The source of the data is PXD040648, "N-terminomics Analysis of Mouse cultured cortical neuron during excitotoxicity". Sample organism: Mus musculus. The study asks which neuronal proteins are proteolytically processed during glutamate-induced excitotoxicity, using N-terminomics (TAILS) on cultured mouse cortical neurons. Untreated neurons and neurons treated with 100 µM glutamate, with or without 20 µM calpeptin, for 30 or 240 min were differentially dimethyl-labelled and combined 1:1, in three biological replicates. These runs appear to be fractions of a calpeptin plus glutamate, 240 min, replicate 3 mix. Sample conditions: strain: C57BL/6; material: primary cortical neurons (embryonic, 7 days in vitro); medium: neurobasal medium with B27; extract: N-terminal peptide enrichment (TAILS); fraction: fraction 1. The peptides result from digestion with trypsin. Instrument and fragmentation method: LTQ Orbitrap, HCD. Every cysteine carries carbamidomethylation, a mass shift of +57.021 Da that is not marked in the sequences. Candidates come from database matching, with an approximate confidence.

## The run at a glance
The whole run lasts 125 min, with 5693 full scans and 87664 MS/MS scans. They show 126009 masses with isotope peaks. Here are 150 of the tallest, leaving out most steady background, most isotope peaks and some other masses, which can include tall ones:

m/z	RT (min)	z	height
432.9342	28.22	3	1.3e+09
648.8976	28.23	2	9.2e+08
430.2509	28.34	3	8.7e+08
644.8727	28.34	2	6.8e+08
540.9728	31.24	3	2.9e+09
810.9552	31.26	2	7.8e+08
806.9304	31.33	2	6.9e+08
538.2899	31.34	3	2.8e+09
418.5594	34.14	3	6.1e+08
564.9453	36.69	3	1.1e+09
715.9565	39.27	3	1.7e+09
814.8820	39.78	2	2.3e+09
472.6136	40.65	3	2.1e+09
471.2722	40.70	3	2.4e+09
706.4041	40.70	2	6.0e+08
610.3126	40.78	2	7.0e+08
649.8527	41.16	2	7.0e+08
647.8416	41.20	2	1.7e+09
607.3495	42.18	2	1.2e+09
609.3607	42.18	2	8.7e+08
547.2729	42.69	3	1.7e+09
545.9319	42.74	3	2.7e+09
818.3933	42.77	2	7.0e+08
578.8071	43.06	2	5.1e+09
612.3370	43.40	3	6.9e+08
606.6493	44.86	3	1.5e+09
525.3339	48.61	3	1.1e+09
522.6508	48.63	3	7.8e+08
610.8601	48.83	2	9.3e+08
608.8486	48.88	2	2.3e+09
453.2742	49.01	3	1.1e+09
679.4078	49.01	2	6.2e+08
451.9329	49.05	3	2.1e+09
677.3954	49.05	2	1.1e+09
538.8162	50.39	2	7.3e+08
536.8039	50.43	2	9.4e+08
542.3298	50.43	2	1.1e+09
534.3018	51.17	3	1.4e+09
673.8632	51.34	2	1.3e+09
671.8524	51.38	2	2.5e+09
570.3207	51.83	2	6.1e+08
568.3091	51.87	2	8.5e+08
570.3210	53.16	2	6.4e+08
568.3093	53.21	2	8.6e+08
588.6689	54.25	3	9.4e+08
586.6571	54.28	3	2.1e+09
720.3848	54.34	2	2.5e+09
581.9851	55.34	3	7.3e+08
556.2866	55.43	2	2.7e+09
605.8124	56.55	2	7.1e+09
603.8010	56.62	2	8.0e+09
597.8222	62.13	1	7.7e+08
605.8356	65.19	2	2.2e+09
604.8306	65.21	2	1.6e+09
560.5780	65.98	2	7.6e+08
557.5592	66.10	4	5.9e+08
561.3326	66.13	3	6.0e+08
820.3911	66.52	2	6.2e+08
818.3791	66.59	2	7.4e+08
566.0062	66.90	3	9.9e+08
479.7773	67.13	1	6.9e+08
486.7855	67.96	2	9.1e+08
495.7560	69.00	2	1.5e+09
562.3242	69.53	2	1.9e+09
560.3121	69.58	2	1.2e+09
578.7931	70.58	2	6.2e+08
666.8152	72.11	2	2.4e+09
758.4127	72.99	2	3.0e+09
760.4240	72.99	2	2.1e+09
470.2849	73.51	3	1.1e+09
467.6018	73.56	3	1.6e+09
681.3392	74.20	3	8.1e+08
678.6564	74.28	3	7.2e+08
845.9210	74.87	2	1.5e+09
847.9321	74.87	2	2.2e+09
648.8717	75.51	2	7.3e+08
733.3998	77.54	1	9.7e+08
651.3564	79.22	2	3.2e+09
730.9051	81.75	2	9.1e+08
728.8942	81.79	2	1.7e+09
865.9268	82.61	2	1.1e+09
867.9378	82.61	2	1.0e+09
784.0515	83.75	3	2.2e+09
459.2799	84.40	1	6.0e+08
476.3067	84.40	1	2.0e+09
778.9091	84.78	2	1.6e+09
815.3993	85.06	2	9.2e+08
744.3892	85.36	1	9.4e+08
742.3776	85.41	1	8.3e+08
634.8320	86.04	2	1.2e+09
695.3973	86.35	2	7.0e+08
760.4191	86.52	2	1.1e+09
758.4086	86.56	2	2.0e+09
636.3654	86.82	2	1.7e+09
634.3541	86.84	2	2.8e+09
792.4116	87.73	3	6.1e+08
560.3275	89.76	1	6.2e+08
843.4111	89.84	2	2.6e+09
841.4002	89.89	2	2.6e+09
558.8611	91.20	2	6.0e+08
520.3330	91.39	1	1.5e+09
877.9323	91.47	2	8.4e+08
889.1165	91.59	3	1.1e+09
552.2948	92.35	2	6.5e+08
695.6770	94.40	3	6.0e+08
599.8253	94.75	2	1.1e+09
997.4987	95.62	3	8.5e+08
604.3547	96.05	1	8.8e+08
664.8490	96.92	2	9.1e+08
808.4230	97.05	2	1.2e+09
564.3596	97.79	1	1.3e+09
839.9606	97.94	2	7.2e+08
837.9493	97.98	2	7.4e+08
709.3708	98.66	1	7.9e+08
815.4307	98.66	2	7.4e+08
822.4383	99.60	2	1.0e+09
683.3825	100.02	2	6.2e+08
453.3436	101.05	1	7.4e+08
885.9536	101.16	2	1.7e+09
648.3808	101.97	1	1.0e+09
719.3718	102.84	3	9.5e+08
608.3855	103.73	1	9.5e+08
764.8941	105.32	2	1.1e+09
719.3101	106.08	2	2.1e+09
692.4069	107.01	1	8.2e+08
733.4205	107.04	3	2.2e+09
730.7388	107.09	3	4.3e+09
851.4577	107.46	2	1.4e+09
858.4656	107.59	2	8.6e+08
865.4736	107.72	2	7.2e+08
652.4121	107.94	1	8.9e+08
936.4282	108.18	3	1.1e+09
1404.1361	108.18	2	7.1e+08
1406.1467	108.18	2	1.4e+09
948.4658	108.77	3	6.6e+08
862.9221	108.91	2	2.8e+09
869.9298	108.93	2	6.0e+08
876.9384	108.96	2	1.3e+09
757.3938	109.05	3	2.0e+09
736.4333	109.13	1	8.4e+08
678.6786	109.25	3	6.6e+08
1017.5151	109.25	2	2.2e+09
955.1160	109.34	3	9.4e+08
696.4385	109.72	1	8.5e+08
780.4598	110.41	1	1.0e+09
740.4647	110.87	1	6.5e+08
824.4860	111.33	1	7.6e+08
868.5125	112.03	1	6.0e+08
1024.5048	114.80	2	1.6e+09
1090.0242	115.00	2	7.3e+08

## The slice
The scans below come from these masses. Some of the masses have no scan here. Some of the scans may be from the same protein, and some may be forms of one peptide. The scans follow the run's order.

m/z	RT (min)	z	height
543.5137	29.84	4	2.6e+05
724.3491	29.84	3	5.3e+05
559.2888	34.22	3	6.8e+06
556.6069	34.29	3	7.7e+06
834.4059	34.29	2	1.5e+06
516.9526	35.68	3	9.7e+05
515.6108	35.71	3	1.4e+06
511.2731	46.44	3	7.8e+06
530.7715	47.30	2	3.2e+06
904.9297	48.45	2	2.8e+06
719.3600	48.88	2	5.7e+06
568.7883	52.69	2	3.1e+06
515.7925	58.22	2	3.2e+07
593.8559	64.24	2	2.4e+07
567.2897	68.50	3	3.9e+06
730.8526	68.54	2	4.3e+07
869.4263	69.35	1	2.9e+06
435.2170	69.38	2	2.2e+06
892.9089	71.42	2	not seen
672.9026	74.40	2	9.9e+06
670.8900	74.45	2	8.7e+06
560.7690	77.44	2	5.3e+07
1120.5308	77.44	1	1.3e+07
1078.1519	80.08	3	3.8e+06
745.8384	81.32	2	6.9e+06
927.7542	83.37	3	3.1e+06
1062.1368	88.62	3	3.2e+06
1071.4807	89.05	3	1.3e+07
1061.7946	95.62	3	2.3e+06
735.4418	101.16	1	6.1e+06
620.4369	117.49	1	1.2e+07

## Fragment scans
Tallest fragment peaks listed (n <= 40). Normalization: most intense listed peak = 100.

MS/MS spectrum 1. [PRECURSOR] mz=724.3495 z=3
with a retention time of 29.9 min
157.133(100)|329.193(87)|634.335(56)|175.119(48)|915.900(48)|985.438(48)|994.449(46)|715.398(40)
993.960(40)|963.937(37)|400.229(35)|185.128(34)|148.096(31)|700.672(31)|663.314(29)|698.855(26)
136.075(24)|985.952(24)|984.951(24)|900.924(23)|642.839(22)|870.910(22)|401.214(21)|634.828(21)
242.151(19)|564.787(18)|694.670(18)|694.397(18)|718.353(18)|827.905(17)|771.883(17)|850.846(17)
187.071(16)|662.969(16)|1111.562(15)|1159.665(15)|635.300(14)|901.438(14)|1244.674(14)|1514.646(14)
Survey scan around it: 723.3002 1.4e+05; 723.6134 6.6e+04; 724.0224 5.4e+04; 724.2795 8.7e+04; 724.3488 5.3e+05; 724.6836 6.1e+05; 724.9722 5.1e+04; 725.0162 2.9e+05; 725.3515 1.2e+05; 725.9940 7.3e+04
Fragment assignments:
a2	157.13
y1	175.12
b2	185.13
internal-GE	187.07
b3	242.15
y6 2+	329.19
y4	400.23
y12-NH3 2+	634.34
y12 2+	642.84
y18 3+	662.97
y13-NH3 2+	698.86
y19 3+	700.67
p-H2O 3+	718.35
y14 2+	771.88
y16 2+	900.92
y18-H2O 2+	984.95
y18-NH3 2+	985.44
y18 2+	993.96
b14	1514.65
Rank 1: ALGEEEEEPSRTGETRPAGR
Match probability: 90%
Alternative assignments: none
From: Zinc finger protein 428 (Znf428, Q8C1M2)

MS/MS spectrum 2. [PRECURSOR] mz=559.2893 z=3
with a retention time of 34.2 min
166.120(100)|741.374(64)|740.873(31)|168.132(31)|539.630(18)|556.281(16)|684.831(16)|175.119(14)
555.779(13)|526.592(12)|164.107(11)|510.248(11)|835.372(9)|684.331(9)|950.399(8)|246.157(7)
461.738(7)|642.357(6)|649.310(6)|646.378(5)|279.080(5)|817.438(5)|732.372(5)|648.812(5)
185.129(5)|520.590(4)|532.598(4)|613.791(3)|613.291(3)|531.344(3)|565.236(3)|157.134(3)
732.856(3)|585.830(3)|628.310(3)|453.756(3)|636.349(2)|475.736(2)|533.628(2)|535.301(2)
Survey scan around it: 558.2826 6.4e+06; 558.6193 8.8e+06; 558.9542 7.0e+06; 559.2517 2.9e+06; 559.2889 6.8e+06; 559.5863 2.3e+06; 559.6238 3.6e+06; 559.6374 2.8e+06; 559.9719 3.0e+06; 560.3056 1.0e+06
Fragment assignments:
a1	168.13
y1	175.12
y9 2+	555.78
y9 2+ isotope	556.28
y4	565.24
y10 2+	613.29
y10 2+ isotope	613.79
y11 2+	648.81
y11 2+ isotope	649.31
y12 2+	684.33
y12 2+ isotope	684.83
y13 2+	740.87
y7	835.37
y8	950.40
Rank 1: [Dimethyl:2H(4)]-YLAADK[Dimethyl:2H(4)]DGNVTCER
Match probability: 90%
Alternative assignments: none
From: Fascin (Fscn1, Q61553)

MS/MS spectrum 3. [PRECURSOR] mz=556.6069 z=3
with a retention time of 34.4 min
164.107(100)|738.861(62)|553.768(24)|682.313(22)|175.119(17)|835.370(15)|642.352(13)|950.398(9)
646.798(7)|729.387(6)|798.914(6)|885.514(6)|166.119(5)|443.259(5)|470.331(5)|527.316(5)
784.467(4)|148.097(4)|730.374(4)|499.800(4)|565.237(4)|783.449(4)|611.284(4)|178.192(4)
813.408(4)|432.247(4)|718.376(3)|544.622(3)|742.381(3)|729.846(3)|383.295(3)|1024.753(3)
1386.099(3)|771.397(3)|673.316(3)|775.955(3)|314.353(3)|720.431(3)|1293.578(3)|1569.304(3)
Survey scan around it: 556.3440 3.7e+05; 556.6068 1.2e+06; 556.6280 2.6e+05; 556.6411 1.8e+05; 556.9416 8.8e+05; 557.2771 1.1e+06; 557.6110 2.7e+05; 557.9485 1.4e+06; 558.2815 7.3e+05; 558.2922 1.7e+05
Against scan 2, the neutral mass is about 8.05 Da lighter. The peaks in common include scan 2's y1, y4, y7 and y8.
Fragment assignments:
a1	164.11
y1	175.12
y9 2+	553.77
y4	565.24
y10 2+	611.28
y11 2+	646.80
y12-H2O 2+	673.32
y12 2+	682.31
y13-H2O 2+	729.85
y13 2+	738.86
y7	835.37
y8	950.40
Rank 1: [Dimethyl]-YLAADK[Dimethyl]DGNVTCER
Match probability: 90%
Alternative assignments: none
From: Fascin (Fscn1, Q61553)

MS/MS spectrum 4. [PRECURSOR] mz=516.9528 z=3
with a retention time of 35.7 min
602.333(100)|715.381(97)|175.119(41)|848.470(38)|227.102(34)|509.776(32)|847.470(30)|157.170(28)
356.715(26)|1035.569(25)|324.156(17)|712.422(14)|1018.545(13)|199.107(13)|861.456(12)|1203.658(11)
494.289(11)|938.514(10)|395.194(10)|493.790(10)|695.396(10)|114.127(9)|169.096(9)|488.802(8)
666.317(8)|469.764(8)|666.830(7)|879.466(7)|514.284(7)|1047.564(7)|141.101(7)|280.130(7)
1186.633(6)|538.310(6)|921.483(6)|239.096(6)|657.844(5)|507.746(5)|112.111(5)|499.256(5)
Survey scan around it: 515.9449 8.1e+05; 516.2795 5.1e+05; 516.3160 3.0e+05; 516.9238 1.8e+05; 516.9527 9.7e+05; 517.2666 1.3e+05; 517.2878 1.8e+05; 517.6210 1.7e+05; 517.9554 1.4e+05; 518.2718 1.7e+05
Fragment assignments:
internal-PA-CO	141.10
internal-PA	169.10
y1	175.12
internal-PE-CO	199.11
internal-PE	227.10
internal-PEP	324.16
y6 2+	356.72
internal-PEPA	395.19
y8 2+	469.76
y9-NH3 2+	509.78
b5	514.28
internal-PQGVR	538.31
y11 2+	602.33
y12-H2O 2+	657.84
y6-NH3	695.40
y6	712.42
y13 2+	715.38
y8-NH3	921.48
y8	938.51
y9-NH3	1018.55
y9	1035.57
y11-NH3	1186.63
y11	1203.66
Rank 1: [Dimethyl:2H(4)]-SPEPAPPEPQGVRR
Match probability: 40%
Alternative assignments: none
From: LON peptidase N-terminal domain and ring finger 2 (Lonrf2, F6ZE64), if the peptide is right

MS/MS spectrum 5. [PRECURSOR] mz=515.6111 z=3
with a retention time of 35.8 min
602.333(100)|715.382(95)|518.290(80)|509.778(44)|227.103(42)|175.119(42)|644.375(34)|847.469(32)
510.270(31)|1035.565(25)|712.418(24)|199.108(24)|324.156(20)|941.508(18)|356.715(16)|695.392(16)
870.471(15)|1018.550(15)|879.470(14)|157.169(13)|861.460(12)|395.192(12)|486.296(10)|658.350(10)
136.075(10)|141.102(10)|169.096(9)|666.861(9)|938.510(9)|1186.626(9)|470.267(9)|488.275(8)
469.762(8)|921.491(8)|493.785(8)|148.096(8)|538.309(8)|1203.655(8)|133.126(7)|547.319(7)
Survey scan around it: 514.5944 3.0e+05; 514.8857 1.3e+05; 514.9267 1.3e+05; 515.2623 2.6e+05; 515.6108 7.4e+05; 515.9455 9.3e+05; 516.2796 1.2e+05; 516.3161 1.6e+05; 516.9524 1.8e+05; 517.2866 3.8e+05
Fragment assignments:
internal-PA-CO	141.10
internal-PA	169.10
y1	175.12
internal-PE-CO	199.11
internal-PE	227.10
b3-H2O	324.16
y6 2+	356.72
internal-PEPA	395.19
y8 2+	469.76
y8 2+ isotope	470.27
y9-NH3 2+	509.78
y9 2+	518.29
internal-PQGVR	538.31
y11 2+	602.33
y12-NH3 2+	658.35
y12 2+	666.86
y6-NH3	695.39
y6	712.42
y13 2+	715.38
y8-NH3	921.49
y8	938.51
y9-NH3	1018.55
y9	1035.57
y11-NH3	1186.63
y11	1203.66
Rank 1: [Dimethyl]-SPEPAPPEPQGVRR
Match probability: 90%
Alternative assignments: none
From: LON peptidase N-terminal domain and ring finger 2 (Lonrf2, F6ZE64)

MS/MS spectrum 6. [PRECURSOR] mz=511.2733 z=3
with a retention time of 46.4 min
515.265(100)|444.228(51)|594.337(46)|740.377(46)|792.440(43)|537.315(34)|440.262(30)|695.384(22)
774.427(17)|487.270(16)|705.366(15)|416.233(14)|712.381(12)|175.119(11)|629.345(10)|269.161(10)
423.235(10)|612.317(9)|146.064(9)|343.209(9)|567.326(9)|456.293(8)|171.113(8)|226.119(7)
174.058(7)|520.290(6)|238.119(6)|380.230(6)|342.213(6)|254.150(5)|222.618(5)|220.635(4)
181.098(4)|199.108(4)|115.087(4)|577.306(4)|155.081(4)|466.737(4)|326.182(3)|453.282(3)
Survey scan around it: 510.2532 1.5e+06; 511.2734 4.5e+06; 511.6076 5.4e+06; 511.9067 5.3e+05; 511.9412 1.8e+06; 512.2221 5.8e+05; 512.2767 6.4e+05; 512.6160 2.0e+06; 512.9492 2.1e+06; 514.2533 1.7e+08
Fragment assignments:
internal-GP	155.08
internal-PT-CO	171.11
y1	175.12
internal-PT-H2O	181.10
internal-PT	199.11
y4 2+	220.64
b3 2+	222.62
internal-PQ	226.12
y5 2+	269.16
y3-NH3	326.18
y3	343.21
a3	416.23
y4-NH3	423.24
y4	440.26
b3	444.23
a4	487.27
b4	515.27
y5-NH3	520.29
y5	537.32
y6-NH3	577.31
y6	594.34
b5	612.32
y7	695.38
a6	712.38
b6	740.38
y8-H2O	774.43
y8	792.44
Rank 1: MNK[Butyryl]APQPTGPPPAR
Match probability: 75%
Alternative assignments: none
From: Eukaryotic translation initiation factor 4, gamma 1 (Eif4g1, E9PVC5), if the peptide is right

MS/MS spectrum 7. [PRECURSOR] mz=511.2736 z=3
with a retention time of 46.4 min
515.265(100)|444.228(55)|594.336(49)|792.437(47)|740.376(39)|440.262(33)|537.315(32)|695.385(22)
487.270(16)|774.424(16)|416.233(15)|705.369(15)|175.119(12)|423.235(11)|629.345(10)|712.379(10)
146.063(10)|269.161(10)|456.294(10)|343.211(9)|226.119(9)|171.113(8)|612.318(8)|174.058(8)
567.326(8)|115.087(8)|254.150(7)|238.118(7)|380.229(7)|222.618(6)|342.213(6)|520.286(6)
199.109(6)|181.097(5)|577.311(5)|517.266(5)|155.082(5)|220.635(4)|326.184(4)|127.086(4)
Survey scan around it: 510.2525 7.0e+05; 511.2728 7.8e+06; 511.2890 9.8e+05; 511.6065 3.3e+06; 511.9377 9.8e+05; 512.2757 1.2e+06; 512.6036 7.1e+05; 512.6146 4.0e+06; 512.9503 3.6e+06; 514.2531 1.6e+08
Fragment assignments:
internal-GP-CO	127.09
internal-GP	155.08
internal-PT-CO	171.11
y1	175.12
internal-PT-H2O	181.10
internal-PT	199.11
y4 2+	220.64
b3 2+	222.62
internal-PQ	226.12
y5 2+	269.16
y3-NH3	326.18
y3	343.21
a3	416.23
y4-NH3	423.24
y4	440.26
b3	444.23
a4	487.27
b4	515.27
y5-NH3	520.29
y5	537.32
y6-NH3	577.31
y6	594.34
b5	612.32
y7	695.39
a6	712.38
b6	740.38
y8-H2O	774.42
y8	792.44
Rank 1: MNK[Butyryl]APQPTGPPPAR
Match probability: 75%
Alternative assignments: none
From: Eukaryotic translation initiation factor 4, gamma 1 (Eif4g1, E9PVC5), if the peptide is right

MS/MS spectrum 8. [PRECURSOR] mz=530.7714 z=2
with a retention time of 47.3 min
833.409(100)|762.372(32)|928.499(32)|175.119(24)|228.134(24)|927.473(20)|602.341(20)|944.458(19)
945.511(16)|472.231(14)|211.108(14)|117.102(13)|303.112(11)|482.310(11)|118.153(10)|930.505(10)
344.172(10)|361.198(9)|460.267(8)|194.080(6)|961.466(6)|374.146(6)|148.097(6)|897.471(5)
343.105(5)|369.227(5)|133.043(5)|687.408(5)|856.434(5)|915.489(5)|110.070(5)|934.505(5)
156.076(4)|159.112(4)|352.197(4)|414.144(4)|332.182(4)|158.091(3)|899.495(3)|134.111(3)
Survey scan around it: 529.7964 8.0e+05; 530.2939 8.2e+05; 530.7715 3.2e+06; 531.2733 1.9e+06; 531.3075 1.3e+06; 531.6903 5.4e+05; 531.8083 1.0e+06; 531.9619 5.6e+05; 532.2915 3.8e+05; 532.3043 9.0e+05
Fragment assignments:
imm C(cam)	133.04
y1-NH3	158.09
y1	175.12
b2-NH3	211.11
b2	228.13
internal-ACA	303.11
y2-NH3	344.17
y2	361.20
internal-ACAA	374.15
y3	460.27
y5	602.34
y6	762.37
y7	833.41
y8	961.47
Rank 1: VQACAAVWR
Match probability: 99%
Alternative assignments: none
From: EARP and GARP complex-interacting protein 1 (Eipr1, Q8K0G5)

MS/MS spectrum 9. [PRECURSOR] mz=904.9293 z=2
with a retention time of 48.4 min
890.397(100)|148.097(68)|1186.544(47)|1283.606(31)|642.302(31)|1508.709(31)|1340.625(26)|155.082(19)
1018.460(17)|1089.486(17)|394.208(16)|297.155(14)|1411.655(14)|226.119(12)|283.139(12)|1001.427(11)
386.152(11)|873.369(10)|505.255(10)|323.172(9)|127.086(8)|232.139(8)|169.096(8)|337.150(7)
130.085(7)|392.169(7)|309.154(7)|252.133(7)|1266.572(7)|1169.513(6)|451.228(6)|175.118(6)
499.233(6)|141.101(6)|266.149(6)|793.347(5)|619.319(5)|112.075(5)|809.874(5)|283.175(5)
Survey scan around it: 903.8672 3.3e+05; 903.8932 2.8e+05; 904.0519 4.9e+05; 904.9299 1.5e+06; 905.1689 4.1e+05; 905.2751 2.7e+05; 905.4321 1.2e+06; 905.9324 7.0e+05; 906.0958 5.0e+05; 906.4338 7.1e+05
Fragment assignments:
internal-PA-CO	141.10
b2-H2O	155.08
internal-PA	169.10
y1	175.12
internal-QP	226.12
y2	232.14
internal-GPP	252.13
internal-PPA	266.15
b3-H2O	283.14
internal-QPA	297.16
internal-PAGP	323.17
y3	392.17
internal-PPAQ	394.21
b5-H2O	451.23
internal-PCQL	499.23
y4	505.26
y11 2+	642.30
y6	793.35
y7-NH3	873.37
y7	890.40
y8-NH3	1001.43
y8	1018.46
y9	1089.49
y10-NH3	1169.51
y10	1186.54
y11-NH3	1266.57
y11	1283.61
y12	1340.63
y13	1411.66
y14	1508.71
Rank 1: ATQPAGPPAQPCQLCGR
Match probability: 99%
Alternative assignments: none
From: Zinc finger protein 428 (Znf428, Q8C1M2)

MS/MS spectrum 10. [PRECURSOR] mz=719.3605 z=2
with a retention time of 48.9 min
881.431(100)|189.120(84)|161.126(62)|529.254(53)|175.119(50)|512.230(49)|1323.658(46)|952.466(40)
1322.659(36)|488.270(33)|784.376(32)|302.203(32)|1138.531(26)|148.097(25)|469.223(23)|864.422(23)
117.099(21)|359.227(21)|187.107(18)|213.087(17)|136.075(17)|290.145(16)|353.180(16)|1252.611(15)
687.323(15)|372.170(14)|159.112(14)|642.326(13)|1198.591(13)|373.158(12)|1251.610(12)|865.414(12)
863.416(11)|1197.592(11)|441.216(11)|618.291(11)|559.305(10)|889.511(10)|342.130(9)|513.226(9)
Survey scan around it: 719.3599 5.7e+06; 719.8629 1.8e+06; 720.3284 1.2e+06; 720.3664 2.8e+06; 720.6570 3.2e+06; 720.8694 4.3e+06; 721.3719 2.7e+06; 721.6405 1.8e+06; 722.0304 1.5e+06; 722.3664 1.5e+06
Fragment assignments:
a2	159.11
y1	175.12
b2	187.11
internal-PPGT	353.18
y8 2+	441.22
y4-NH3	512.23
y4	529.25
y6	687.32
y7	784.38
y8-H2O	863.42
y8	881.43
y9	952.47
y11	1138.53
y12	1251.61
y12 isotope	1252.61
y13	1322.66
y13 isotope	1323.66
Rank 1: [Dimethyl]-SALGEAPPGTPPCR
Match probability: 90%
Alternative assignments: none
From: Zinc finger protein 428 (Znf428, Q8C1M2)

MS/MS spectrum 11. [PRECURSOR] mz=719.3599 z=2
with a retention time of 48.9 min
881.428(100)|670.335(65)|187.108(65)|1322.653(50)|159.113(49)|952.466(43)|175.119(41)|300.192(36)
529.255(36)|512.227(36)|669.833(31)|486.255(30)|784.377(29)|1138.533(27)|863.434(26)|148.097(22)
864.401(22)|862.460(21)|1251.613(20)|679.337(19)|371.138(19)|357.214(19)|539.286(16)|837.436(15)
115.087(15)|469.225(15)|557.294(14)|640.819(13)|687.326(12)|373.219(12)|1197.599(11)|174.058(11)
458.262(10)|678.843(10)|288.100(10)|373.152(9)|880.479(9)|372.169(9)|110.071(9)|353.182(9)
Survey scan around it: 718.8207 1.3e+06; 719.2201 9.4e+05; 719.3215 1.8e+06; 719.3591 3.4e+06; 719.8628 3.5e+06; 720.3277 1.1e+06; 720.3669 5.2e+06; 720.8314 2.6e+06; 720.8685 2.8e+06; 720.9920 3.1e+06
Same precursor as scan 10 and at about the same time. The peaks in common include scan 10's y4, y6, y7, y8, y9, y11, y12 and y13.
Fragment assignments:
a2	159.11
y1	175.12
b2	187.11
b3	300.19
internal-PPGT	353.18
b4	357.21
a5	458.26
b5	486.26
y4-NH3	512.23
y4	529.26
b6-H2O	539.29
b6	557.29
y6	687.33
y7	784.38
y8-NH3	864.40
y8	881.43
y9	952.47
y11	1138.53
y12	1251.61
y13	1322.65
Rank 1: [Dimethyl]-SALGEAPPGTPPCR
Match probability: 90%
Alternative assignments: none
From: Zinc finger protein 428 (Znf428, Q8C1M2)

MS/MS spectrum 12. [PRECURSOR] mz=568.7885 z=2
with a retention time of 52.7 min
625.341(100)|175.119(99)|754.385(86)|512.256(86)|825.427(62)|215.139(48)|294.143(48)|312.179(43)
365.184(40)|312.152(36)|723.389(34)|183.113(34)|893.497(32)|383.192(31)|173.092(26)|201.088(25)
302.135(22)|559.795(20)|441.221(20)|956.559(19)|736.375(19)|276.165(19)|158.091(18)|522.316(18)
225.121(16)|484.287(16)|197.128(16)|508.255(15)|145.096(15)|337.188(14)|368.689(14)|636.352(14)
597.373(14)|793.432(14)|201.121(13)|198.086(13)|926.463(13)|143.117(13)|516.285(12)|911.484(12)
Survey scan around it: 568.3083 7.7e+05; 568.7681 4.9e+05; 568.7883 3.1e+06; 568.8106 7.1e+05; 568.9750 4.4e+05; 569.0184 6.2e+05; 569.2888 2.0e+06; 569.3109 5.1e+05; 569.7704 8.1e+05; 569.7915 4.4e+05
Fragment assignments:
internal-TA-CO	145.10
y1-NH3	158.09
internal-TA	173.09
y1	175.12
a2	183.11
internal-AE	201.09
internal-VT	201.12
b3-H2O	294.14
internal-TAE	302.14
b3	312.15
y2	312.18
b4-H2O	365.18
y6-H2O 2+	368.69
b4	383.19
y3	441.22
y4	512.26
y5	625.34
y6-H2O	736.38
y6	754.39
y7	825.43
y8	926.46
Rank 1: [Gln->pyro-Glu]-QVTAELAEHR
Match probability: 99%
Alternative assignments: none
From: PH and SEC7 domain-containing protein 2 (Psd2, Q6P1I6)

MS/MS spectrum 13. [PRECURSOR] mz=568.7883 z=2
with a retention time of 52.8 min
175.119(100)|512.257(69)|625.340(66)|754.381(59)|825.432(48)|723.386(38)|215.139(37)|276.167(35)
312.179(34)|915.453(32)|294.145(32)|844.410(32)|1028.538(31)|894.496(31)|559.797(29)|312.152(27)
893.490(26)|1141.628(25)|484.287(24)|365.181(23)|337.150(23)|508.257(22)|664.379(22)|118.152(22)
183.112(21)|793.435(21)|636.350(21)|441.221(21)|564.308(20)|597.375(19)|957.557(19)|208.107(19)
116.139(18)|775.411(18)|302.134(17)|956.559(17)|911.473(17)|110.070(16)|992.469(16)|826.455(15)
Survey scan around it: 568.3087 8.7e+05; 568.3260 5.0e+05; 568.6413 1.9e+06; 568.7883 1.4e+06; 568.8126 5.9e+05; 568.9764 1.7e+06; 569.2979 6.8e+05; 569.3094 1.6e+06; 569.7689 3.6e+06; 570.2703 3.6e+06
The same precursor as scan 12 and at about the same time. The peaks in common include that scan's b3, y1, y2, y3, y4, y5, y6 and y7.
Fragment assignments:
imm H	110.07
y1	175.12
a2	183.11
b3-H2O	294.15
internal-TAE	302.13
b3	312.15
y2	312.18
b4-H2O	365.18
y3	441.22
y4	512.26
y5	625.34
y6	754.38
y7	825.43
Rank 1: [Gln->pyro-Glu]-QVTAELAEHR
Match probability: 99%
Alternative assignments: none
From: PH and SEC7 domain-containing protein 2 (Psd2, Q6P1I6)

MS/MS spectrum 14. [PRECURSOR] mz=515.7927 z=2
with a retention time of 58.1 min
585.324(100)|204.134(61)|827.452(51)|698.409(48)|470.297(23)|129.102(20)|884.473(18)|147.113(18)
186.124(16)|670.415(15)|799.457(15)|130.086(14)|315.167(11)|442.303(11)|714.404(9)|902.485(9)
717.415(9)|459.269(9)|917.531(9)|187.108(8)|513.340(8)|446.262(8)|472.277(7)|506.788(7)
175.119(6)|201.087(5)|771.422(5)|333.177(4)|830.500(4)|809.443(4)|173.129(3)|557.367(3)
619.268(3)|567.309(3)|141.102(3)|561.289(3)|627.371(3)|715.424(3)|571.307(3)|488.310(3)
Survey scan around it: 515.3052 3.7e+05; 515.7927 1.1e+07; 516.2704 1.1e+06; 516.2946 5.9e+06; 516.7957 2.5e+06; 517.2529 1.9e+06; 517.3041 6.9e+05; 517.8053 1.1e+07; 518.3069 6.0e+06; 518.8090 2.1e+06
Fragment assignments:
y1-H2O	129.10
y1-NH3	130.09
y1	147.11
y2-H2O	186.12
y2-NH3	187.11
internal-EA	201.09
y2	204.13
y3-H2O	315.17
y3	333.18
a4	442.30
y4	446.26
b4	470.30
p-H2O 2+	506.79
y5	561.29
b5-H2O	567.31
b5	585.32
a6	670.42
b6	698.41
a7	799.46
b7-H2O	809.44
b7	827.45
b8	884.47
Rank 1: [Dimethyl]-KLEADLEGK
Match probability: 50%
Alternative assignments: none
From: Centrosomal protein of 162 kDa (Cep162, Q6ZQ06), if the peptide is right

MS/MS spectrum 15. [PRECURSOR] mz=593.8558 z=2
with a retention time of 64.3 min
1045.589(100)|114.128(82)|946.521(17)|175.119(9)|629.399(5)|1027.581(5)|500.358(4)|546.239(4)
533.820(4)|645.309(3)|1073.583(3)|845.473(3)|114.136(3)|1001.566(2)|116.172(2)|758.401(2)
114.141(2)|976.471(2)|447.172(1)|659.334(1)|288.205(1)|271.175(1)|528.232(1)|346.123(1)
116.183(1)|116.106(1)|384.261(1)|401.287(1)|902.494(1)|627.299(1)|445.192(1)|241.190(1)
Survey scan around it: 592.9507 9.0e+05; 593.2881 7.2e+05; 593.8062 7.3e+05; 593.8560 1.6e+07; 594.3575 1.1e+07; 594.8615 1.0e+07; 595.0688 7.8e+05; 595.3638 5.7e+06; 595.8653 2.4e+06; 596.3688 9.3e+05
Fragment assignments:
a1	114.13
y1	175.12
b2	241.19
y2-NH3	271.18
y2	288.21
internal-SEE	346.12
y3-NH3	384.26
y3	401.29
internal-SEEV	445.19
internal-TSEE	447.17
y4	500.36
y5	629.40
y7	845.47
y8	946.52
y9-H2O	1027.58
y9	1045.59
Rank 1: [Dimethyl]-IVTSEEVIIR
Match probability: 90%
Alternative assignments: none
From: Neuroplastin (Nptn, P97300)

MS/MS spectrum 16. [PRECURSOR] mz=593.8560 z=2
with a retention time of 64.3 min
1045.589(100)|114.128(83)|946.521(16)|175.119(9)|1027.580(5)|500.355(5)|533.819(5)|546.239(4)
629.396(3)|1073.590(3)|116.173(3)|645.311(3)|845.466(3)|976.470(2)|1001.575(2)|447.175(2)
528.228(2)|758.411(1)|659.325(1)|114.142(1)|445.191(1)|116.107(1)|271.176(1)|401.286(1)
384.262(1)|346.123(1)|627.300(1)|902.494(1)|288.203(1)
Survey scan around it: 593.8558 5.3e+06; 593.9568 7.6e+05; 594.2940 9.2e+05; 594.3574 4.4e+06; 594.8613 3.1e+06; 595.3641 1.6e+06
The same precursor as scan 15 and at about the same time. Shared peaks include that scan's y1, y2, y3, y4, y5, y7, y8 and y9.
Fragment assignments:
a1	114.13
y1	175.12
y2-NH3	271.18
y2	288.20
internal-SEE	346.12
y3-NH3	384.26
y3	401.29
internal-SEEV	445.19
internal-TSEE	447.18
y4	500.36
y5	629.40
y7	845.47
y8	946.52
y9-H2O	1027.58
y9	1045.59
Rank 1: [Dimethyl]-IVTSEEVIIR
Match probability: 90%
Alternative assignments: none
From: Neuroplastin (Nptn, P97300)

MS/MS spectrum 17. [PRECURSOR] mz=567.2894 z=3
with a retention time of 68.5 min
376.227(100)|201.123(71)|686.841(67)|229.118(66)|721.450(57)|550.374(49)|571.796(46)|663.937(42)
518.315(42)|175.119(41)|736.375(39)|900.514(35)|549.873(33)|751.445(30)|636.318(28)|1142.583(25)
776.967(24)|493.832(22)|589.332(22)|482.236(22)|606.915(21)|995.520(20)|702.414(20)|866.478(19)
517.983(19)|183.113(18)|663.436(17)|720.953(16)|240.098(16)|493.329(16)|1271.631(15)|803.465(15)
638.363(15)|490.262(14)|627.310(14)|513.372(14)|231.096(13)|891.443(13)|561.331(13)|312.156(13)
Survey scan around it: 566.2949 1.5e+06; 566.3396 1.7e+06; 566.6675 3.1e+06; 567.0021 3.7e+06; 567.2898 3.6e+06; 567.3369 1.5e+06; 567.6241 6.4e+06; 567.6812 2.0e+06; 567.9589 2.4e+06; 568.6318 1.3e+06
Fragment assignments:
y1	175.12
a2	201.12
b2	229.12
internal-TE	231.10
y6 2+	376.23
y4	482.24
y9 2+	571.80
y10-H2O 2+	627.31
y10 2+	636.32
y5	638.36
y11 2+	686.84
y12 2+	736.38
y6	751.45
y7	866.48
y8	995.52
y9	1142.58
y10	1271.63
Rank 1: VEVTEFEDIK[Dimethyl]SGYR
Match probability: 90%
Alternative assignments: none
From: Protein SET (Set, Q9EQU5)

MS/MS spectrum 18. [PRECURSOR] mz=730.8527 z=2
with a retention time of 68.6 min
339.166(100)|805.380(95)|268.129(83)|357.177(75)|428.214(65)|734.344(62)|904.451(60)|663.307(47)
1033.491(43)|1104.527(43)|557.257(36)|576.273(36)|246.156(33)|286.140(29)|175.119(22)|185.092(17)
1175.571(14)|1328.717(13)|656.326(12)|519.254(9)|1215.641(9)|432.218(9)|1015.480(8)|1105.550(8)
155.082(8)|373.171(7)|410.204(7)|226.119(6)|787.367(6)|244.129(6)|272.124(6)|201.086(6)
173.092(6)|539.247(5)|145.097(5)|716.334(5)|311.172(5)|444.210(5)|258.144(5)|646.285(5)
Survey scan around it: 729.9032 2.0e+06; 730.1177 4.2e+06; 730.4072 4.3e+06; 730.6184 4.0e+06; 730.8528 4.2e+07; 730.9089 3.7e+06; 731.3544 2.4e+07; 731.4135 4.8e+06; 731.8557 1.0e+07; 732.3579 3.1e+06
Fragment assignments:
internal-AT-CO	145.10
internal-AT-H2O	155.08
internal-AT	173.09
y1	175.12
b2	185.09
internal-AE	201.09
internal-ATA-H2O	226.12
internal-ATA	244.13
y2	246.16
a3	258.14
b3-H2O	268.13
internal-AAE	272.12
b3	286.14
b4-H2O	339.17
b4	357.18
internal-TAAE	373.17
b5-H2O	410.20
b5	428.21
y4	432.22
y5	519.25
b6-H2O	539.25
b6	557.26
y6	576.27
y7-NH3	646.29
b7	656.33
y7	663.31
y8-H2O	716.33
y8	734.34
y9-H2O	787.37
y9	805.38
y10	904.45
y11-H2O	1015.48
y11	1033.49
y12	1104.53
y13	1175.57
Rank 1: [Acetyl]-AATAAEVAASGSGEAR
Match probability: 99%
Alternative assignments: none
From: Hypoxia-inducible factor 1-alpha inhibitor (Hif1an, Q8BLR9)

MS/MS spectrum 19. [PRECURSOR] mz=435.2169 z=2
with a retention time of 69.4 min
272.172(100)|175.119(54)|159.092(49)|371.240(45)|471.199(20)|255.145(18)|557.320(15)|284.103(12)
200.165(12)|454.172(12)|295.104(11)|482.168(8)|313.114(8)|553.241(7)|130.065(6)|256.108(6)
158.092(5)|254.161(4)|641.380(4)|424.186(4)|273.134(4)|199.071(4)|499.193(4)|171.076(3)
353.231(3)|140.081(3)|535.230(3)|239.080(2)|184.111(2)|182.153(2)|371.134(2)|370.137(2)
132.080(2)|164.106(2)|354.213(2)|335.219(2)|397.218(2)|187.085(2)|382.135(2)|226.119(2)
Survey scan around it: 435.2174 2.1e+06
Fragment assignments:
y1-NH3	158.09
imm W	159.09
a2	171.08
y1	175.12
b2	199.07
y2-H2O	254.16
y2-NH3	255.15
y2	272.17
b3-H2O	295.10
b3	313.11
y3-H2O	353.23
y3-NH3	354.21
y3	371.24
a4	471.20
b4-NH3	482.17
b4	499.19
y4	557.32
Rank 1: [Gln->pyro-Glu]-QSNWVPR
Match probability: 99%
Alternative assignments: none
From: Eukaryotic translation initiation factor 4, gamma 1 (Eif4g1, E9PVC5)

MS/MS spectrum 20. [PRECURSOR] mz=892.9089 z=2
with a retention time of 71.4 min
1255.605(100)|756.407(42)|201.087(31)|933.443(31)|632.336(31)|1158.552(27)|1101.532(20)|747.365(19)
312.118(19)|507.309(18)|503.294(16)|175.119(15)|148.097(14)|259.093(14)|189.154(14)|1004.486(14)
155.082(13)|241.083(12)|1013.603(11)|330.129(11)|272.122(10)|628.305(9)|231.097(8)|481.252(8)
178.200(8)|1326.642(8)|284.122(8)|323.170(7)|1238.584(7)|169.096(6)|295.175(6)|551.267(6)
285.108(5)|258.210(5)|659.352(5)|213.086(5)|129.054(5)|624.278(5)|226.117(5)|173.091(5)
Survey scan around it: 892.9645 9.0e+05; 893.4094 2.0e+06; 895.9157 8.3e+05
Fragment assignments:
internal-PG	155.08
internal-AP	169.10
internal-EA-CO	173.09
y1	175.12
internal-EA	201.09
internal-APG	226.12
a2	231.10
b2-H2O	241.08
b2	259.09
internal-AEA	272.12
b3-H2O	312.12
internal-APGP	323.17
b3	330.13
y4	503.29
y9 2+	551.27
internal-PGPAWD	624.28
y11 2+	628.31
y5	632.34
y6	747.37
y7	933.44
y8	1004.49
y9	1101.53
y10	1158.55
y11-NH3	1238.58
y11	1255.61
y12	1326.64
Rank 1: EEAEAPGPAWDESQLR
Match probability: 99%
Alternative assignments: none
From: Hypoxia-inducible factor 1-alpha inhibitor (Hif1an, Q8BLR9)

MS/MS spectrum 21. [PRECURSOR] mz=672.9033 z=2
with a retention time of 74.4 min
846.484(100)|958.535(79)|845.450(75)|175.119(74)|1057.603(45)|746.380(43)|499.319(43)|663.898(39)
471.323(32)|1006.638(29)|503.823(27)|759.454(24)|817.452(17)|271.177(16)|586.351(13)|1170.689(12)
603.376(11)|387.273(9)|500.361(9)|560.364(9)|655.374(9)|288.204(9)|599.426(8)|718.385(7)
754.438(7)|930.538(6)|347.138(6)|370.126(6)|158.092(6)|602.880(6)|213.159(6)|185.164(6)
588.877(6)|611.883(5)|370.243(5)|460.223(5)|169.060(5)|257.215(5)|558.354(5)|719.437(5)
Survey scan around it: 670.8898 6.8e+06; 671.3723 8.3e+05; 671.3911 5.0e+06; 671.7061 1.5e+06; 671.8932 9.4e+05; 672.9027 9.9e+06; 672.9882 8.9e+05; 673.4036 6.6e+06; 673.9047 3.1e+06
Fragment assignments:
y1-NH3	158.09
y1	175.12
internal-VI-CO	185.16
internal-VI	213.16
y2-NH3	271.18
y2	288.20
y3-NH3	370.24
y3	387.27
y4	500.36
a6	558.35
b6	586.35
y5	599.43
p-H2O 2+	663.90
a7	718.39
b7	746.38
y6	759.45
a8	817.45
b8	845.45
a9	930.54
b9	958.54
b10	1057.60
b11	1170.69
Rank 1: [Dimethyl:2H(4)]-ASGLQPCVIVIR
Match probability: 90%
Alternative assignments: none
From: Zinc finger RNA binding protein 2 (Zfr2, E9Q5M4)

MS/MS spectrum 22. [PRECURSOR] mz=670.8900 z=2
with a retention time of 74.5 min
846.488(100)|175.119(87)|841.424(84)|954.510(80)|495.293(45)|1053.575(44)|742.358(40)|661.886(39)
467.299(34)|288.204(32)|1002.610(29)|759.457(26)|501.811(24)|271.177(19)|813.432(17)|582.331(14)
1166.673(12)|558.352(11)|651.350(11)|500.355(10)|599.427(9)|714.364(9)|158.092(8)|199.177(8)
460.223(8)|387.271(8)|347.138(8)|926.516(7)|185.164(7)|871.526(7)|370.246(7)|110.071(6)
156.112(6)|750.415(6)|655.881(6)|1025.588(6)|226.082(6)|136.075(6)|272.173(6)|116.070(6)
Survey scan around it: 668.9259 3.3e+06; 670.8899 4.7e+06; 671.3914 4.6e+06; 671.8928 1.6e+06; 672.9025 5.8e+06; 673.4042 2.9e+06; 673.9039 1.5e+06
Compared with scan 21, this peptide measures about 4.03 Da lighter. The peaks in common include that scan's y1, y2, y3, y4, y5 and y6. Moved by the same mass: scan 21's b6 to 582.33, b7 to 742.36, b8 to 841.42, b9 to 954.51, b10 to 1053.58.
Fragment assignments:
y1-NH3	158.09
y1	175.12
y2-NH3	271.18
y2	288.20
y3-NH3	370.25
y3	387.27
y4	500.36
b6	582.33
y5	599.43
p-H2O 2+	661.89
a7	714.36
b7	742.36
y6	759.46
a8	813.43
b8	841.42
a9	926.52
b9	954.51
a10	1025.59
b10	1053.58
b11	1166.67
Rank 1: [Dimethyl]-ASGLQPCVIVIR
Match probability: 90%
Alternative assignments: none
From: Zinc finger RNA binding protein 2 (Zfr2, E9Q5M4)

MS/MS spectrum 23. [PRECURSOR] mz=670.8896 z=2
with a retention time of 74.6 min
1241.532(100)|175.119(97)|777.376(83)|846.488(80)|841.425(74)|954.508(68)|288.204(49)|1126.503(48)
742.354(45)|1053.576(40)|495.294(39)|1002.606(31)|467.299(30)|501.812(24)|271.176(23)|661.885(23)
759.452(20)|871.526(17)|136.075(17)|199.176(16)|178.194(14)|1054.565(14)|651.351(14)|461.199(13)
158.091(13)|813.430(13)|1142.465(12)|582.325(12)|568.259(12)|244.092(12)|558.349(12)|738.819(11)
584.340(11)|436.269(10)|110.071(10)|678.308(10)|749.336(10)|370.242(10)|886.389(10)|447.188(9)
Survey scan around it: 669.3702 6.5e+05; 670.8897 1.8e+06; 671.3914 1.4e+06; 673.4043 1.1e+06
The same precursor as scan 22 and at about the same time. Shared peaks include that scan's b6, b7, b8, b9, b10, y1, y2 and y6.
Fragment assignments:
y1-NH3	158.09
y1	175.12
y2-NH3	271.18
y2	288.20
y3-NH3	370.24
b6	582.33
p-H2O 2+	661.89
b7	742.35
y6	759.45
a8	813.43
b8	841.43
b9	954.51
b10	1053.58
Rank 1: [Dimethyl]-ASGLQPCVIVIR
Match probability: 90%
Alternative assignments: none
From: Zinc finger RNA binding protein 2 (Zfr2, E9Q5M4)

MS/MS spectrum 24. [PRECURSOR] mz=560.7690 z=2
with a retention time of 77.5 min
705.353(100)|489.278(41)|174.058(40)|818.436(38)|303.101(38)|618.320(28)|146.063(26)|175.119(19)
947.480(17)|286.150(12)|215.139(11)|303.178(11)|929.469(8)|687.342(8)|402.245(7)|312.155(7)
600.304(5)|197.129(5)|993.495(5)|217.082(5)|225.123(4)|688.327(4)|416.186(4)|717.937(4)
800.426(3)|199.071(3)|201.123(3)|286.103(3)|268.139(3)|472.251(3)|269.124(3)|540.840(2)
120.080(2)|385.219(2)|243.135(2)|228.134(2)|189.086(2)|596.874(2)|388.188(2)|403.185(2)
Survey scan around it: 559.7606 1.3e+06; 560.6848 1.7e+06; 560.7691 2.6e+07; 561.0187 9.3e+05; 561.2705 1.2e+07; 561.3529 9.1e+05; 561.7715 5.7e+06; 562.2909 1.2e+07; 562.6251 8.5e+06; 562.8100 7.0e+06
Fragment assignments:
a1	146.06
b1	174.06
y1	175.12
internal-SE-CO	189.09
internal-SE-H2O	199.07
internal-LS	201.12
internal-EL-CO	215.14
internal-SE	217.08
internal-EL-H2O	225.12
internal-VQ	228.13
internal-EL	243.14
y2-NH3	286.15
b2	303.10
y2	303.18
y3-NH3	385.22
a3	388.19
y3	402.25
internal-SESV	403.19
b3	416.19
y4-NH3	472.25
y4	489.28
y5-H2O	600.30
y5	618.32
y6-H2O	687.34
y6-NH3	688.33
y6	705.35
y7-H2O	800.43
y7	818.44
y8-H2O	929.47
y8	947.48
Rank 1: [Acetyl]-MELSESVQR
Match probability: 99%
Alternative assignments: none
From: COMM domain-containing protein 3 (Commd3, Q63829)

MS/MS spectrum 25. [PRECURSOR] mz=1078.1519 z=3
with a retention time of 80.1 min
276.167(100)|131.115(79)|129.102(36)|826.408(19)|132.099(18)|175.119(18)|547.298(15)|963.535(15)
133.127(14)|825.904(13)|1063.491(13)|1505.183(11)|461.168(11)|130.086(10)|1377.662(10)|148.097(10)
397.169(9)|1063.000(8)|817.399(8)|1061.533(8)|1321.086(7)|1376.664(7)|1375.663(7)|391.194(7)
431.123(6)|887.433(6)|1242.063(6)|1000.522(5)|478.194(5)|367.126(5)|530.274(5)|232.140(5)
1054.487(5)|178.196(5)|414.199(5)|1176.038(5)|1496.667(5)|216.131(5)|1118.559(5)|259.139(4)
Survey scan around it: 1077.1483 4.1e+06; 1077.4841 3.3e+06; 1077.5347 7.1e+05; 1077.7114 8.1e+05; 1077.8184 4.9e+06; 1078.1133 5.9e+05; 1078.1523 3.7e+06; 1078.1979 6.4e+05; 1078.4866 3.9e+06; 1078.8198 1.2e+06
Fragment assignments:
a1	133.13
y1	175.12
y2-NH3	259.14
y2	276.17
y3	391.19
y4-NH3	530.27
y4	547.30
y13-NH3 2+	817.40
y13 2+	825.90
y13 2+ isotope	826.41
y7-NH3	887.43
y8-NH3	1000.52
y17-NH3 2+	1054.49
y17 2+	1063.00
y19-NH3 2+	1176.04
y11-NH3	1376.66
y11-NH3 isotope	1377.66
Rank 1: [Dimethyl:2H(4)]-QGM[Oxidation]DLSANQDEETDQETFQLEIDRDTR
Match probability: 40%
Alternative assignments: none
From: Fascin (Fscn1, Q61553), if the peptide is right

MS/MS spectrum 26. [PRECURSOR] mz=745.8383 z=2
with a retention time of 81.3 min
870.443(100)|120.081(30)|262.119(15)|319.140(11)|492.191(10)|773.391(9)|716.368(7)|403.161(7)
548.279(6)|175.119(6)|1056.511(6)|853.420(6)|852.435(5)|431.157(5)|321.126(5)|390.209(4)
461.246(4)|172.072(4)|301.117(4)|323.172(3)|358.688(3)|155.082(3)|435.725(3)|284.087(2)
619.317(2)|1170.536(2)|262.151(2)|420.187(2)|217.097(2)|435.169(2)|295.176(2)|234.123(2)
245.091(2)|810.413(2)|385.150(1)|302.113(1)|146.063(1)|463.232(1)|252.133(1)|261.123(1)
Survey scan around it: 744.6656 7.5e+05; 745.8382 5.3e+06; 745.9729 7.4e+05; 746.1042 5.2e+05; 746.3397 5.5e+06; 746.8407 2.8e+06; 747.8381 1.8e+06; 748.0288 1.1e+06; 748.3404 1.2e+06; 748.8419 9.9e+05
Fragment assignments:
imm F	120.08
a1	146.06
internal-PG	155.08
internal-NG	172.07
y1	175.12
internal-FN-CO	234.12
internal-PGP	252.13
internal-FN	262.12
y2	262.15
internal-NGE	301.12
internal-FNG	319.14
b2	321.13
internal-PGPA	323.17
y8 2+	358.69
y4	390.21
b3	435.17
y10 2+	435.73
y5	461.25
b4	492.19
y6	548.28
y7	619.32
y8	716.37
y9	773.39
y10-H2O	852.44
y10-NH3	853.42
y10	870.44
y12	1056.51
Rank 1: [Acetyl]-MFNGEPGPASAGASR
Match probability: 99%
Alternative assignments: none
From: Regulating synaptic membrane exocytosis protein 3 (Rims3, Q80U57)

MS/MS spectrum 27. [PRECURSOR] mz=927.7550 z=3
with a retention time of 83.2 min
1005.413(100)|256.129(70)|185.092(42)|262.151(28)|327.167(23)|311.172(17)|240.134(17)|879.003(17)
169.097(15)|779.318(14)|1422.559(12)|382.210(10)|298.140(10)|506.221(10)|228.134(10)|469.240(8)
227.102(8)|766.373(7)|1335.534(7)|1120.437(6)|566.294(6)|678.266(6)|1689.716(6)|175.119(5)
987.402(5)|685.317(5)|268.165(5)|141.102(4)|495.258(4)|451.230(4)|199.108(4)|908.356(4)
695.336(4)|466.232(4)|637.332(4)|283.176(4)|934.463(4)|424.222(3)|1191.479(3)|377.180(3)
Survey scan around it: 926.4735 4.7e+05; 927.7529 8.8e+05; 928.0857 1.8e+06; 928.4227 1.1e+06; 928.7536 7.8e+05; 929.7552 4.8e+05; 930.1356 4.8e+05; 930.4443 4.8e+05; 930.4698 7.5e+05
Fragment assignments:
internal-AP-CO	141.10
internal-AP	169.10
y1	175.12
b2	185.09
internal-PE-CO	199.11
internal-PE	227.10
a3	228.13
internal-AAP	240.13
b3	256.13
y2	262.15
internal-PAV	268.17
internal-PEA	298.14
internal-AAAP	311.17
b4	327.17
y3	377.18
internal-PAAAA	382.21
b5	424.22
internal-PEAPA	466.23
internal-PAAAAS	469.24
b6	495.26
y4	506.22
b7	566.29
b8	637.33
y6	678.27
y7	779.32
y8	908.36
y9-H2O	987.40
y9	1005.41
y10	1120.44
y11	1191.48
y13	1335.53
y14	1422.56
y17	1689.72
Rank 1: [Acetyl]-AAAAPAAAASPEAPAVSGSADPETGDEDSR
Match probability: 99%
Alternative assignments: none
From: Ras GTPase-activating protein 2 (Rasa2, P58069)

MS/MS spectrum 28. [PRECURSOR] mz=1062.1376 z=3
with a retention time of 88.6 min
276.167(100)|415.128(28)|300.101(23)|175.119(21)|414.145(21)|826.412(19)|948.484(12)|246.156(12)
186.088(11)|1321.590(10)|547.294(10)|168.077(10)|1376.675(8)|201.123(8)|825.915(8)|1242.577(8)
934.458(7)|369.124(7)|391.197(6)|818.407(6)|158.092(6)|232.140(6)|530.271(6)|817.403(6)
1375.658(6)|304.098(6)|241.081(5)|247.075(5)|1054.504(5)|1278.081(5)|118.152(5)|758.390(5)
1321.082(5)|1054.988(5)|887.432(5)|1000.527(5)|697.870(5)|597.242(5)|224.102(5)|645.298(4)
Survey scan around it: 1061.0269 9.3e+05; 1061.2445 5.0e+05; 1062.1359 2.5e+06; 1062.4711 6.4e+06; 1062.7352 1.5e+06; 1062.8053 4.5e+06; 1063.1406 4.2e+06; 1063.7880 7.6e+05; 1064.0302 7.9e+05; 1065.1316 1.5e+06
Fragment assignments:
a2	158.09
b2-H2O	168.08
y1	175.12
b2	186.09
internal-LS	201.12
internal-MD	247.08
y2	276.17
b3-NH3	300.10
internal-GMD	304.10
y3	391.20
b4-H2O	414.15
b4-NH3	415.13
y4-NH3	530.27
y4	547.29
y5-NH3	645.30
y6-NH3	758.39
y13-NH3 2+	817.40
y13 2+	825.92
y7-NH3	887.43
y11-NH3	1376.68
Rank 1: QGMDLSANQDEETDQETFQLEIDRDTR
Match probability: 60%
Alternative assignments: none
From: Fascin (Fscn1, Q61553), if the peptide is right

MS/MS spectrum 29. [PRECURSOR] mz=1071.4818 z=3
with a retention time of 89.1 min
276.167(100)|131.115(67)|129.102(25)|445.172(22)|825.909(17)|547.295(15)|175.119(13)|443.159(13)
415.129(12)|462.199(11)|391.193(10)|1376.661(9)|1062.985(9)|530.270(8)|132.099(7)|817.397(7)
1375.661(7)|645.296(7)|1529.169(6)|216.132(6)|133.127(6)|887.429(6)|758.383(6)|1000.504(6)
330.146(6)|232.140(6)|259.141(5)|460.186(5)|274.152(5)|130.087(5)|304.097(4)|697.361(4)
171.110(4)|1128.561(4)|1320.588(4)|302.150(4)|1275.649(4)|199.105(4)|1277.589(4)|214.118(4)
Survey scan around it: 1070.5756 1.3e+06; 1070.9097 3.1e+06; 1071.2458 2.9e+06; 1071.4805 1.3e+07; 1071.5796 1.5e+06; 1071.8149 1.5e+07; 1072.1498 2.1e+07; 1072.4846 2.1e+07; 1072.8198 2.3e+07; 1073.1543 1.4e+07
Fragment assignments:
a1	129.10
y1	175.12
b2	214.12
y2-NH3	259.14
y4 2+	274.15
y2	276.17
internal-GMD	304.10
y3	391.19
b4-NH3	443.16
b4	460.19
y4-NH3	530.27
y4	547.30
y5-NH3	645.30
y11 2+	697.36
y6-NH3	758.38
y13-NH3 2+	817.40
y13 2+	825.91
y7-NH3	887.43
y8-NH3	1000.50
y17 2+	1062.99
y9-NH3	1128.56
y22 2+	1320.59
Rank 1: [Dimethyl]-QGMDLSANQDEETDQETFQLEIDRDTR
Match probability: 40%
Alternative assignments: none
From: Fascin (Fscn1, Q61553), if the peptide is right

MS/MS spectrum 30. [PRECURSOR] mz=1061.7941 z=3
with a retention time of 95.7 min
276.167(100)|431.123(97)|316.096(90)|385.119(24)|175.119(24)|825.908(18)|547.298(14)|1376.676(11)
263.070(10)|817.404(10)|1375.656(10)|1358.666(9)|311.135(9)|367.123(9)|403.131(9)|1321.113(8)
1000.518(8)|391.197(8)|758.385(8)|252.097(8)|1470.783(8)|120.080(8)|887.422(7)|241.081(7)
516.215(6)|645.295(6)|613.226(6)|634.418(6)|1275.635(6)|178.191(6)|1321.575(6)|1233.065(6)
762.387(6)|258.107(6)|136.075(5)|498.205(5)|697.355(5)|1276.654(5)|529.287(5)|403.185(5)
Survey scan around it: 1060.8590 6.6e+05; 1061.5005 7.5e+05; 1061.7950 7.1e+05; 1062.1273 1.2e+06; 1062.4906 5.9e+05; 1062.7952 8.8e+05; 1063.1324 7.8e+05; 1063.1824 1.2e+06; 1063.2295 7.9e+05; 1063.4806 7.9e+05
Fragment assignments:
imm F	120.08
y1	175.12
b3-CH4SO	252.10
internal-QE	258.11
internal-M[Oxidation]D	263.07
y2	276.17
b3	316.10
b4-CH4SO	367.12
y3	391.20
a4	403.13
b4	431.12
y4-H2O	529.29
y4	547.30
b6-H2O	613.23
y5-NH3	645.30
y11 2+	697.36
y6-NH3	758.39
y13 2+	825.91
y7-NH3	887.42
y10-NH3	1275.64
y11-NH3	1376.68
Rank 1: [Gln->pyro-Glu]-QGM[Oxidation]DLSANQDEETDQETFQLEIDRDTR
Match probability: 90%
Alternative assignments: none
From: Fascin (Fscn1, Q61553)

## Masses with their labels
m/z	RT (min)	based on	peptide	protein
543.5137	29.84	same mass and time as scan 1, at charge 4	ALGEEEEEPSRTGETRPAGR	Znf428
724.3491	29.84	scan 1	ALGEEEEEPSRTGETRPAGR	Znf428
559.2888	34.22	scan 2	[Dimethyl:2H(4)]-YLAADK[Dimethyl:2H(4)]DGNVTCER	Fscn1
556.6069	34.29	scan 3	[Dimethyl]-YLAADK[Dimethyl]DGNVTCER	Fscn1
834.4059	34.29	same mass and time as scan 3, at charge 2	[Dimethyl]-YLAADK[Dimethyl]DGNVTCER	Fscn1
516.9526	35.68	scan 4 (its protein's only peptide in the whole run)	[Dimethyl:2H(4)]-SPEPAPPEPQGVRR (only a guess)	Lonrf2, if the peptide is right (rests on one peptide)
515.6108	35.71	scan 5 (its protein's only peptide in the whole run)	[Dimethyl]-SPEPAPPEPQGVRR	Lonrf2 (rests on one peptide)
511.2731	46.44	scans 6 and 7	MNK[Butyryl]APQPTGPPPAR (uncertain)	Eif4g1, if the peptide is right
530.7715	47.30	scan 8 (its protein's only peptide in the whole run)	VQACAAVWR	Eipr1 (rests on one peptide)
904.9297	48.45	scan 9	ATQPAGPPAQPCQLCGR	Znf428
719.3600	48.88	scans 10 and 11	[Dimethyl]-SALGEAPPGTPPCR	Znf428
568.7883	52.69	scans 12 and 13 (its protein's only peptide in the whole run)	[Gln->pyro-Glu]-QVTAELAEHR	Psd2 (rests on one peptide)
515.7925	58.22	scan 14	[Dimethyl]-KLEADLEGK (uncertain)	Cep162, if the peptide is right
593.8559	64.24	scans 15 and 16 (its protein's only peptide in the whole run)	[Dimethyl]-IVTSEEVIIR	Nptn (rests on one peptide)
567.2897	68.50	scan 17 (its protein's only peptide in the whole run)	VEVTEFEDIK[Dimethyl]SGYR	Set (rests on one peptide)
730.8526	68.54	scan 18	[Acetyl]-AATAAEVAASGSGEAR	Hif1an
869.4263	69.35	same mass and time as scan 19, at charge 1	[Gln->pyro-Glu]-QSNWVPR	Eif4g1
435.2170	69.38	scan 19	[Gln->pyro-Glu]-QSNWVPR	Eif4g1
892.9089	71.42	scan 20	EEAEAPGPAWDESQLR	Hif1an
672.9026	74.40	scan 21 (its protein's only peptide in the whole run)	[Dimethyl:2H(4)]-ASGLQPCVIVIR	Zfr2 (rests on one peptide)
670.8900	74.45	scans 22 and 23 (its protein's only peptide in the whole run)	[Dimethyl]-ASGLQPCVIVIR	Zfr2 (rests on one peptide)
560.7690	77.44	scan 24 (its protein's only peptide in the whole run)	[Acetyl]-MELSESVQR	Commd3 (rests on one peptide)
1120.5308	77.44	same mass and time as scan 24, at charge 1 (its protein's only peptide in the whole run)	[Acetyl]-MELSESVQR	Commd3 (rests on one peptide)
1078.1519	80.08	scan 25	[Dimethyl:2H(4)]-QGM[Oxidation]DLSANQDEETDQETFQLEIDRDTR (only a guess)	Fscn1, if the peptide is right
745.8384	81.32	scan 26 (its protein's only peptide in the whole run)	[Acetyl]-MFNGEPGPASAGASR	Rims3 (rests on one peptide)
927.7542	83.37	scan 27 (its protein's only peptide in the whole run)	[Acetyl]-AAAAPAAAASPEAPAVSGSADPETGDEDSR	Rasa2 (rests on one peptide)
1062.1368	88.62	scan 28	QGMDLSANQDEETDQETFQLEIDRDTR (uncertain)	Fscn1, if the peptide is right
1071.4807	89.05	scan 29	[Dimethyl]-QGMDLSANQDEETDQETFQLEIDRDTR (only a guess)	Fscn1, if the peptide is right
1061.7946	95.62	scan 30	[Gln->pyro-Glu]-QGM[Oxidation]DLSANQDEETDQETFQLEIDRDTR	Fscn1
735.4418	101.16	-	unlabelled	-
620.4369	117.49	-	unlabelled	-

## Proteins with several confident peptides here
- Scans 1, 9, 10 and 11: 3 peptides of Zinc finger protein 428 (Znf428, Q8C1M2). These scans cover residues 70-100 and 118-137 of its 176 residues.
- Scans 2, 3 and 30: 2 peptides of Fascin (Fscn1, Q61553). These scans cover residues 69-82 and 277-303 of its 493 residues. Scans 25, 28 and 29 may belong here too.
- Scans 18 and 20: 2 peptides of Hypoxia-inducible factor 1-alpha inhibitor (Hif1an, Q8BLR9). These scans cover residues 2-33 of its 349 residues.